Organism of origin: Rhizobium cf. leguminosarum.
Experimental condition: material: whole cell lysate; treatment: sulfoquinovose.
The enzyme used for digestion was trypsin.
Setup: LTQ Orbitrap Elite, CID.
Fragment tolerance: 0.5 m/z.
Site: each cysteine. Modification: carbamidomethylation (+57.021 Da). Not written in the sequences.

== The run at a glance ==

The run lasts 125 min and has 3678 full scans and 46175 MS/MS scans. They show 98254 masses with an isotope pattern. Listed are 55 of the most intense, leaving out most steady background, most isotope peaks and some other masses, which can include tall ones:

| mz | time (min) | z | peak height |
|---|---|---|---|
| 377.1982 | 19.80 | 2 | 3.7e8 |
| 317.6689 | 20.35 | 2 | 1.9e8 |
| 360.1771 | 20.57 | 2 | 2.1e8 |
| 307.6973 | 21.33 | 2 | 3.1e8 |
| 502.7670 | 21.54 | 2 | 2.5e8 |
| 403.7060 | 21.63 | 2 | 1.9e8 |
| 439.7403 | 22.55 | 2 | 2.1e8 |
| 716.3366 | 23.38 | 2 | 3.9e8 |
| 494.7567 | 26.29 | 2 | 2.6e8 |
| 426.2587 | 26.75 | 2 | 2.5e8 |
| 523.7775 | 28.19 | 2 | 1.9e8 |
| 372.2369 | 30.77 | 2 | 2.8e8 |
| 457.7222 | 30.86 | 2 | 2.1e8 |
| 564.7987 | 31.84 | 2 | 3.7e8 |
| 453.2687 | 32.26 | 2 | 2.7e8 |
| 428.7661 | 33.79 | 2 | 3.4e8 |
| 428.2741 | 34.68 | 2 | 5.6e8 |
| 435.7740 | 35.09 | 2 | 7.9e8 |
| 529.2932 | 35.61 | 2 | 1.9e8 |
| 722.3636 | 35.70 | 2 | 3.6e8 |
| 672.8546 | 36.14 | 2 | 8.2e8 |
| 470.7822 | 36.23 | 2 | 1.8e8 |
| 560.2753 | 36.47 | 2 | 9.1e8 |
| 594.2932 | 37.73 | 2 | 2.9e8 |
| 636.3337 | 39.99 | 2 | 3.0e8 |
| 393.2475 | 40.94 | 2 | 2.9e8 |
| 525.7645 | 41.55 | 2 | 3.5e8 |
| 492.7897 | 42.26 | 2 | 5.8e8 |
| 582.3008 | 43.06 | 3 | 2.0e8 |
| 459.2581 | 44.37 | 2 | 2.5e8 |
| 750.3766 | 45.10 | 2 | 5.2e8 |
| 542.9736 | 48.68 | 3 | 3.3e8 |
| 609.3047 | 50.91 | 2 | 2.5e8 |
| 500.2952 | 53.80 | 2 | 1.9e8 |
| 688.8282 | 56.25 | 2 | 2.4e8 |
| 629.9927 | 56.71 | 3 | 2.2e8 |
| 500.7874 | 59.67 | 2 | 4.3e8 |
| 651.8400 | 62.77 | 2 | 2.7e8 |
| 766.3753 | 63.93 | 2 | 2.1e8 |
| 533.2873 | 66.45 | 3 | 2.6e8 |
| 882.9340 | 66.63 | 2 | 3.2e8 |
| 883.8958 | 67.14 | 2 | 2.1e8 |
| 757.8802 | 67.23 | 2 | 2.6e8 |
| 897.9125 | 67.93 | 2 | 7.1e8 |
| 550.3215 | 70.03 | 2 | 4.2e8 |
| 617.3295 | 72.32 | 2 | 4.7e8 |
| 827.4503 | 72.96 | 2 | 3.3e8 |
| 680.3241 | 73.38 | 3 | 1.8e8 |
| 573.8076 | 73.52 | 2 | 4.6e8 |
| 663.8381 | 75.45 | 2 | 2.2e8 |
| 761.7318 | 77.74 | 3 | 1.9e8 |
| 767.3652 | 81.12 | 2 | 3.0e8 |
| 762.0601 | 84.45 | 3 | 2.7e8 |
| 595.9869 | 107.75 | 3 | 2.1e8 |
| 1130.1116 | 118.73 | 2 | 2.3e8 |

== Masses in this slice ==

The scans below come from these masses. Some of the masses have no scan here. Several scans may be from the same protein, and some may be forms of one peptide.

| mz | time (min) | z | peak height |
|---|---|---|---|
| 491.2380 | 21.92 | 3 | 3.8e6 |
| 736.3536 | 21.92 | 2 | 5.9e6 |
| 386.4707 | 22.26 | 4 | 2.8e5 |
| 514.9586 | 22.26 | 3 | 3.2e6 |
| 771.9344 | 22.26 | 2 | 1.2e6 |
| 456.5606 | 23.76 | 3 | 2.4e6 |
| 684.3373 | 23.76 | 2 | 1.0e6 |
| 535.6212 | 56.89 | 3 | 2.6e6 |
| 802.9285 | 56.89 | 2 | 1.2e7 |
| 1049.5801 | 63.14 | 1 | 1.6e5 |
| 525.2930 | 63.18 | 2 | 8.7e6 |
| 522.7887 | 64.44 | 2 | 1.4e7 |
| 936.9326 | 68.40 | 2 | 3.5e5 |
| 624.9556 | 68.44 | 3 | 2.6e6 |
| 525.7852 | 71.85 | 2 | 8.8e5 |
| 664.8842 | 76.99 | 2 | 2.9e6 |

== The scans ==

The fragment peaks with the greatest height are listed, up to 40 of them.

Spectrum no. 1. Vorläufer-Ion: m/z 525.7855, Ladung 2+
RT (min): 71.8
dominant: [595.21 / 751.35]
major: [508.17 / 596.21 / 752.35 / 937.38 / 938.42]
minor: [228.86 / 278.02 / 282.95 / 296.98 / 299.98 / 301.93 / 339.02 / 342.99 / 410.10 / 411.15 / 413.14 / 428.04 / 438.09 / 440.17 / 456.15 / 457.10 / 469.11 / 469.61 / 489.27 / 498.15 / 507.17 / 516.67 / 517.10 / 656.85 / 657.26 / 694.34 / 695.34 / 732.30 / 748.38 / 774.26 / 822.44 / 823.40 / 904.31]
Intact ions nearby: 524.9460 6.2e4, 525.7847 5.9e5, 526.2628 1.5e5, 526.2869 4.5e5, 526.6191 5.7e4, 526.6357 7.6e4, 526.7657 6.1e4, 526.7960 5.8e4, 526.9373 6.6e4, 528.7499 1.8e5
Assignment: LN(+0.98)AGVGFLMK (confidence 0.98)
From: Dihydrolipoyl dehydrogenase (BA011_06425, A0A1B1C6L0, Rhizobium leguminosarum)
Fragment assignments: 595.21: y5, 751.35: y7, 937.38: y9, 596.21: y5 iso1, 752.35: y7 iso1, 938.42: y9 iso1, 516.67: prec-H2O++, 456.15: b5, 822.44: y8, 694.34: y6, 339.02: b4-H2O, 299.98: b3, 469.11: y9++, 438.09: b5-H2O, 904.31: b9, 695.34: y6 iso1, 457.10: b5 iso1, 282.95: b3-NH3, 278.02: y2

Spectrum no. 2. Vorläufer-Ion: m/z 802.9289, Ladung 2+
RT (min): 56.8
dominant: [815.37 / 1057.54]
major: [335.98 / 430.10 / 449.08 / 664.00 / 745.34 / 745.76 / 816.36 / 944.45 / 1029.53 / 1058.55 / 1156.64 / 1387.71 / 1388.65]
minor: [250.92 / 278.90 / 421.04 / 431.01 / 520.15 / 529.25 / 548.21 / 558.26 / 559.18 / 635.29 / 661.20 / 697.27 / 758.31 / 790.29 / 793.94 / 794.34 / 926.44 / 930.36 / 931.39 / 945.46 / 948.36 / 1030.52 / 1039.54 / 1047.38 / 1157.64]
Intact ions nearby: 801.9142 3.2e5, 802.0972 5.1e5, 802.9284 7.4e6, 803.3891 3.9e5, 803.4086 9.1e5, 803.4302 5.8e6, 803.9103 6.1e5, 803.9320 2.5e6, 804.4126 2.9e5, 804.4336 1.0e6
Assignment: DYGLVLEGTVKPDAK (confidence 0.99)
From: Dihydrolipoyl dehydrogenase (BA011_06425, A0A1B1C6L0, Rhizobium leguminosarum)
Fragment assignments: 1057.54: y10, 815.37: y8, 944.45: y9, 1156.64: y11, 1387.71: b13, 335.98: b3, 430.10: y4, 1058.55: y10 iso1, 745.34: y14++, 1388.65: b13 iso1, 1029.53: b10-H2O, 664.00: y13++, 816.36: y8 iso1, 449.08: b4, 945.46: y9 iso1, 1157.64: y11 iso1, 548.21: b5, 1030.52: b10-H2O iso1, 558.26: y5, 793.94: prec-H2O++, 635.29: y12++, 930.36: b9-H2O, 529.25: y10++, 661.20: b6, 758.31: y7, 926.44: y9-H2O, 250.92: a2, 431.01: y4 iso1, 278.90: b2, 1047.38: b10, 948.36: b9, 790.29: b7, 1039.54: y10-H2O, 520.15: a5 or y10-H2O++, 559.18: y5 iso1

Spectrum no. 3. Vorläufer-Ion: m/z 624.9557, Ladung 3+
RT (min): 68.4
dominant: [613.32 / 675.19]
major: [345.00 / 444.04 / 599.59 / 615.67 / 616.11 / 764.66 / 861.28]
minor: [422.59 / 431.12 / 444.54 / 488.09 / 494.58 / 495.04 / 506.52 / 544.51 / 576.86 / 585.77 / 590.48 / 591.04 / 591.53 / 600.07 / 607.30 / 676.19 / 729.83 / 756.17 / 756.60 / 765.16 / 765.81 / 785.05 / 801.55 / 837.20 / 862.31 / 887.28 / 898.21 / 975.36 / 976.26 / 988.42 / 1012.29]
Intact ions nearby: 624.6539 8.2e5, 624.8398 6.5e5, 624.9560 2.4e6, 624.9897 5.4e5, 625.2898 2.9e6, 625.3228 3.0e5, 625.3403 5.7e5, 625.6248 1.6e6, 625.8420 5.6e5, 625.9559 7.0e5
Assignment: EHMGGICLNWGCIPTK (confidence 0.90)
From: Dihydrolipoyl dehydrogenase (BA011_06425, A0A1B1C6L0, Rhizobium leguminosarum)
Fragment assignments: 675.19: y6, 345.00: y3, 599.59: b10++, 764.66: b13++, 861.28: y7, 506.52: b9++, 676.19: y6 iso1, 488.09: y8++, 431.12: y7++, 862.31: y7 iso1, 785.05: b7, 975.36: y8, 1012.29: b9, 898.21: b8, 976.26: y8 iso1

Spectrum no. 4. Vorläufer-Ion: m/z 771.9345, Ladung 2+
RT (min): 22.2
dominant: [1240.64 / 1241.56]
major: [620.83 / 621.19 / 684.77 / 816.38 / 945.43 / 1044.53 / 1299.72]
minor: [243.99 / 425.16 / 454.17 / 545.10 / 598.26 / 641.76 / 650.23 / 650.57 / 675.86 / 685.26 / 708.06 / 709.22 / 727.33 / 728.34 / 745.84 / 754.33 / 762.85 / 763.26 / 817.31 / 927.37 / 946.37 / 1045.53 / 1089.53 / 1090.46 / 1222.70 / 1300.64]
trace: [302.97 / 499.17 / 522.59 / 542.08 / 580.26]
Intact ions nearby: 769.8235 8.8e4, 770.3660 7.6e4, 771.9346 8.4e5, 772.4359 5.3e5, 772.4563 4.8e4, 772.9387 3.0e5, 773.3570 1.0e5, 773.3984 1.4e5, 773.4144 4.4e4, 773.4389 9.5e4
Assignment: SSKPVVEPQHPLPK (confidence 0.99)
From: Dihydrolipoyl dehydrogenase (BA011_06425, A0A1B1C6L0, Rhizobium leguminosarum)
Fragment assignments: 1240.64: y11, 1241.56: y11 iso1, 816.38: y7, 620.83: y11++, 684.77: y12++, 945.43: y8, 1299.72: b12, 1044.53: y9, 946.37: y8 iso1, 1089.53: b10, 727.33: b7, 817.31: y7 iso1, 454.17: y4, 1300.64: b12 iso1, 762.85: prec-H2O++, 1045.53: y9 iso1, 709.22: b7-H2O, 927.37: y8-H2O, 1090.46: b10 iso1, 650.57: b12++, 243.99: y2, 1222.70: y11-H2O, 598.26: b6, 675.86: y12-H2O++, 302.97: b3, 522.59: y9++, 580.26: b6-H2O, 499.17: b5

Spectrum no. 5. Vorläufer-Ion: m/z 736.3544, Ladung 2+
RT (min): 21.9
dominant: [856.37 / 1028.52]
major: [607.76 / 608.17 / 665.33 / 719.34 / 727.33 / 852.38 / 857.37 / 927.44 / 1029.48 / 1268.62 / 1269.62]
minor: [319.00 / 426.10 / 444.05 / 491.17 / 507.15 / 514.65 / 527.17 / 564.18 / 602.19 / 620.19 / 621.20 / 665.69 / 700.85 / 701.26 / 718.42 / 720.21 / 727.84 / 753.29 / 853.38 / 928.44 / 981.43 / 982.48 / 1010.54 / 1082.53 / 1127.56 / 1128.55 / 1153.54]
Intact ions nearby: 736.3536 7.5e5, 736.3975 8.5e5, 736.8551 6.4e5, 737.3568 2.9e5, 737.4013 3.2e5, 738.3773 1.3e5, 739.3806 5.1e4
Assignment: AADSVTAHVETADGK (confidence 0.99)
From: a variant or close relative of Dihydrolipoyl dehydrogenase (BA011_06425, A0A1B1C6L0, Rhizobium leguminosarum)
Fragment assignments: 1028.52: y10, 856.37: y8, 607.76: y12++, 1268.62: b13, 1029.48: y10 iso1, 719.34: y7, 927.44: y9, 727.33: prec-H2O++, 665.33: y13++, 1269.62: b13 iso1, 852.38: b9, 857.37: y8 iso1, 620.19: y6, 491.17: y5, 981.43: b10, 928.44: y9 iso1, 1127.56: y11, 753.29: b8, 1153.54: b12, 853.38: b9 iso1, 564.18: y11++, 1082.53: b11, 426.10: b5-H2O, 982.48: b10 iso1, 720.21: y7 iso1, 1010.54: y10-H2O, 527.17: b6-H2O, 700.85: y14++, 1128.55: y11 iso1, 319.00: y3, 444.05: b5, 602.19: y6-H2O, 514.65: y10++, 621.20: y6 iso1

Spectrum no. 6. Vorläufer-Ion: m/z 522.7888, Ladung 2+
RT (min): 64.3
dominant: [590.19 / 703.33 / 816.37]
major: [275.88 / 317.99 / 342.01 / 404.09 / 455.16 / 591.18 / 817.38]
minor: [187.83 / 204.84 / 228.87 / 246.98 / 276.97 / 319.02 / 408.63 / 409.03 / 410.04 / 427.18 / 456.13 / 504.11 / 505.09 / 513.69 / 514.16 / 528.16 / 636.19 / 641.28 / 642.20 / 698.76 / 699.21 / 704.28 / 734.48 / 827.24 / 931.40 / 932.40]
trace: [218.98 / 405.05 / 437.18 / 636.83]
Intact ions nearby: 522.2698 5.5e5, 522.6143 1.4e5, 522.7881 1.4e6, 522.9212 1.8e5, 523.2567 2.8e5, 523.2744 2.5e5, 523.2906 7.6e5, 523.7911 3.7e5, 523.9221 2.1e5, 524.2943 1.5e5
Assignment: IDIIWGEAK (confidence 0.99)
From: Dihydrolipoyl dehydrogenase (BA011_06425, A0A1B1C6L0, Rhizobium leguminosarum)
Fragment assignments: 590.19: y5, 816.37: y7, 703.33: y6, 342.01: b3, 455.16: b4, 404.09: y4, 817.38: y7 iso1, 591.18: y5 iso1, 513.69: prec-H2O++, 704.28: y6 iso1, 641.28: b5, 931.40: y8, 427.18: a4, 408.63: y7++, 932.40: y8 iso1, 642.20: b5 iso1, 827.24: b7, 456.13: b4 iso1, 437.18: b4-H2O, 405.05: y4 iso1

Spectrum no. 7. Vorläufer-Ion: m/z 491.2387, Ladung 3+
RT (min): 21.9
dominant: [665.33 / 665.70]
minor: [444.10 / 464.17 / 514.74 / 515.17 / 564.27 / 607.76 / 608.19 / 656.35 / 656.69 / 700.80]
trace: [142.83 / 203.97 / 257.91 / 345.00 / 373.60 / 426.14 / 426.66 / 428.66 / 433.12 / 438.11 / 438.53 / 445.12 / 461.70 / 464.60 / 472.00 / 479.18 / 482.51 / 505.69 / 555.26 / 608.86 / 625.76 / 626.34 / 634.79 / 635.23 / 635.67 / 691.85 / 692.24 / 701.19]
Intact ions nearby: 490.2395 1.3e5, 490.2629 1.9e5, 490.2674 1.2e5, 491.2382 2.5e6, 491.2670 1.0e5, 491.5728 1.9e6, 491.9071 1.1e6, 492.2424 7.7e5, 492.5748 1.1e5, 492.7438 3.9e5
Same neutral mass as scan 5, at another charge and at about the same time. Recurring here: that scan's b5, y10++, y11++, y12++, y13++ and y14++.
Assignment: AADSVTAHVETADGK (confidence 0.99)
From: a variant or close relative of Dihydrolipoyl dehydrogenase (BA011_06425, A0A1B1C6L0, Rhizobium leguminosarum)
Fragment assignments: 665.33: y13++, 514.74: y10++, 564.27: y11++, 607.76: y12++, 656.35: y13-H2O++, 444.10: b5, 700.80: y14++, 464.17: y9++, 625.76: b13-H2O++, 203.97: y2, 345.00: b4, 142.83: b2, 634.79: b13++, 426.14: b5-H2O, 257.91: b3, 445.12: b5 iso1

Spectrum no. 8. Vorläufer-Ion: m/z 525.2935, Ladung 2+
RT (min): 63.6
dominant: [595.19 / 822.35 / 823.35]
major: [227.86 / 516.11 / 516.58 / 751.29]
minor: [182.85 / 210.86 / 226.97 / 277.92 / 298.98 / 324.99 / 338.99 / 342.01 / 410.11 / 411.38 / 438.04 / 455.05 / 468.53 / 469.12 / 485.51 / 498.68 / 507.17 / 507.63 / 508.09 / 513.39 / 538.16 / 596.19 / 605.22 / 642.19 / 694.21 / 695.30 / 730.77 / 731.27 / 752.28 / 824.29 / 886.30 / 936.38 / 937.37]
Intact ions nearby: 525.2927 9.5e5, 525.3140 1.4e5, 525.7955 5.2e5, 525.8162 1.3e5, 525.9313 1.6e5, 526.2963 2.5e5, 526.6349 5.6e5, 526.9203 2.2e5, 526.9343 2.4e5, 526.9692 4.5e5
Against scan 1, this peptide measures about 0.98 Da lighter. The peaks in common include scan 1's y2, y5, y6, y7 and y8.
Assignment: LNAGVGFLMK (confidence 0.99)
From: Dihydrolipoyl dehydrogenase (BA011_06425, A0A1B1C6L0, Rhizobium leguminosarum)
Fragment assignments: 595.19: y5, 822.35: y8, 516.11: prec-H2O++, 751.29: y7, 227.86: b2, 596.19: y5 iso1, 438.04: b5-NH3, 694.21: y6, 752.28: y7 iso1, 298.98: b3, 455.05: b5, 338.99: b4-NH3, 210.86: b2-NH3, 936.38: y9, 886.30: b9-NH3, 538.16: y4, 468.53: y9++, 277.92: y2, 642.19: b7-NH3

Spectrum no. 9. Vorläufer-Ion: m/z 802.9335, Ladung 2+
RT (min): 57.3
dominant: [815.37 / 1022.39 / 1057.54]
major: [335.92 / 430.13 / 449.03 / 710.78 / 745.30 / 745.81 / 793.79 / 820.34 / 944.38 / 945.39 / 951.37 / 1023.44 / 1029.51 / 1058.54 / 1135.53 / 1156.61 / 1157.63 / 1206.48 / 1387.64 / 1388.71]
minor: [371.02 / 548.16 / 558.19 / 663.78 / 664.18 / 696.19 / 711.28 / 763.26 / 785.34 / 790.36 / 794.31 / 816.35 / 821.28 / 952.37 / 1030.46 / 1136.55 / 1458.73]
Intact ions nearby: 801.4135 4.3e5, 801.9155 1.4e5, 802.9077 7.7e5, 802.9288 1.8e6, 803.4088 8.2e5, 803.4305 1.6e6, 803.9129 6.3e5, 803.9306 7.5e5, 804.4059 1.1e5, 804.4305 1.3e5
The same precursor as scan 2. Recurring here: scan 2's y4, y5, y8, y9, y10, y11, y13++ and y14++.
Assignment: DYGLVLEGTVKPDAK (confidence 0.90)
From: Dihydrolipoyl dehydrogenase (BA011_06425, A0A1B1C6L0, Rhizobium leguminosarum)
Fragment assignments: 1057.54: y10, 815.37: y8, 944.38: y9, 745.30: y14++, 1387.64: b13, 1156.61: y11, 430.13: y4, 1058.54: y10 iso1, 1388.71: b13 iso1, 1029.51: b10-H2O, 335.92: b3, 449.03: b4, 793.79: prec-H2O++, 1157.63: y11 iso1, 945.39: y9 iso1, 663.78: y13++, 558.19: y5, 1030.46: b10-H2O iso1, 548.16: b5, 1458.73: b14, 816.35: y8 iso1, 790.36: b7

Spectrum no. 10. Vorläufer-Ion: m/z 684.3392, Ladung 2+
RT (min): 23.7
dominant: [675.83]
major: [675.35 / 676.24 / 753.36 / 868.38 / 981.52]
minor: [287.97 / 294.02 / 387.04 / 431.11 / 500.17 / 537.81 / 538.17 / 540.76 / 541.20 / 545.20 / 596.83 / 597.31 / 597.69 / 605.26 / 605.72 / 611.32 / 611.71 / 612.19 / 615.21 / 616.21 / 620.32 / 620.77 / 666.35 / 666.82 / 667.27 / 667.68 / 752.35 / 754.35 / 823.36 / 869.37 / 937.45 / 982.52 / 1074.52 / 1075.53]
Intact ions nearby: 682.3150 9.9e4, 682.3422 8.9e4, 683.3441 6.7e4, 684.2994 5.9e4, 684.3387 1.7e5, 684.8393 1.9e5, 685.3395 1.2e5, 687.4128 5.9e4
Assignment: SAEVLDHANHFK (confidence 0.99)
From: Dihydrolipoyl dehydrogenase (BA011_06425, A0A1B1C6L0, Rhizobium leguminosarum)
Fragment assignments: 675.35: prec-H2O++, 753.36: y6, 868.38: y7, 981.52: y8, 611.32: b11++, 540.76: y9++, 1074.52: b10, 597.31: b6-H2O, 869.37: y7 iso1, 754.35: y6 iso1, 982.52: y8 iso1, 605.26: y10++, 616.21: y5, 537.81: b10++, 1075.53: b10 iso1, 937.45: b9, 287.97: b3, 387.04: b4, 823.36: b8, 545.20: y4, 615.21: b6, 752.35: b7, 500.17: b5, 431.11: y3, 294.02: y2

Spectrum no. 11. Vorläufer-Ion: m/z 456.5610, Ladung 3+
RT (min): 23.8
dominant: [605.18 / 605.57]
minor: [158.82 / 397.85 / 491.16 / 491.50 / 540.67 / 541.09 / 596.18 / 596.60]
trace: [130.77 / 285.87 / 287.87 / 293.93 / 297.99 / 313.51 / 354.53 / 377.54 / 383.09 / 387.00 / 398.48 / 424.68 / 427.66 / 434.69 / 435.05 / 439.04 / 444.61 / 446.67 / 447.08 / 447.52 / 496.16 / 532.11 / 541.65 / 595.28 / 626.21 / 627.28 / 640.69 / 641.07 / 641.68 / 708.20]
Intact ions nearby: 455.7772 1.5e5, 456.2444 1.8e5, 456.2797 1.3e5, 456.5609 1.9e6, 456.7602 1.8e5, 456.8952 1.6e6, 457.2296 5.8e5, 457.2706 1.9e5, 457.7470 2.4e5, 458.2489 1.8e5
The same neutral mass as scan 10, in a different charge state and at about the same time. Recurring here: that scan's b3, b4, y9++ and y10++.
Assignment: SAEVLDHANHFK (confidence 0.99)
From: Dihydrolipoyl dehydrogenase (BA011_06425, A0A1B1C6L0, Rhizobium leguminosarum)
Fragment assignments: 605.18: y10++, 540.67: y9++, 596.18: y10-H2O++, 491.16: y8++, 158.82: b2, 640.69: y11++, 287.87: b3, 387.00: b4

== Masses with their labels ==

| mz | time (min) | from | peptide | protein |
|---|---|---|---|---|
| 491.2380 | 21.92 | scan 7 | AADSVTAHVETADGK | a variant or close relative of Dihydrolipoyl dehydrogenase (A0A1B1C6L0) |
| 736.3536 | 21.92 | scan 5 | AADSVTAHVETADGK | a variant or close relative of Dihydrolipoyl dehydrogenase (A0A1B1C6L0) |
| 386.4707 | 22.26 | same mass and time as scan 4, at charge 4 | SSKPVVEPQHPLPK | Dihydrolipoyl dehydrogenase (A0A1B1C6L0) |
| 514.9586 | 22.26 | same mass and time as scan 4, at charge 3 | SSKPVVEPQHPLPK | Dihydrolipoyl dehydrogenase (A0A1B1C6L0) |
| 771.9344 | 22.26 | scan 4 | SSKPVVEPQHPLPK | Dihydrolipoyl dehydrogenase (A0A1B1C6L0) |
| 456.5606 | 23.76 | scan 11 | SAEVLDHANHFK | Dihydrolipoyl dehydrogenase (A0A1B1C6L0) |
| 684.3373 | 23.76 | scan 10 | SAEVLDHANHFK | Dihydrolipoyl dehydrogenase (A0A1B1C6L0) |
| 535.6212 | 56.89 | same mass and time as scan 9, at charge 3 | DYGLVLEGTVKPDAK | Dihydrolipoyl dehydrogenase (A0A1B1C6L0) |
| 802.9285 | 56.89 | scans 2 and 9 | DYGLVLEGTVKPDAK | Dihydrolipoyl dehydrogenase (A0A1B1C6L0) |
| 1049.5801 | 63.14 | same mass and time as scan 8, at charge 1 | LNAGVGFLMK | Dihydrolipoyl dehydrogenase (A0A1B1C6L0) |
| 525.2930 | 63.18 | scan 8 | LNAGVGFLMK | Dihydrolipoyl dehydrogenase (A0A1B1C6L0) |
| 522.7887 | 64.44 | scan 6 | IDIIWGEAK | Dihydrolipoyl dehydrogenase (A0A1B1C6L0) |
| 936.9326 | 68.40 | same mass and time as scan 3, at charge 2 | EHMGGICLNWGCIPTK | Dihydrolipoyl dehydrogenase (A0A1B1C6L0) |
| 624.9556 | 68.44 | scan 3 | EHMGGICLNWGCIPTK | Dihydrolipoyl dehydrogenase (A0A1B1C6L0) |
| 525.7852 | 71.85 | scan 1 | LN(+0.98)AGVGFLMK | Dihydrolipoyl dehydrogenase (A0A1B1C6L0) |
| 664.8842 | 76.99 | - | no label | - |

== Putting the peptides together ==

- Scans 1, 2, 3, 4, 5, 6, 7, 8, 9, 10 and 11: 7 peptides of Dihydrolipoyl dehydrogenase (BA011_06425, A0A1B1C6L0, Rhizobium leguminosarum) or of its close relatives.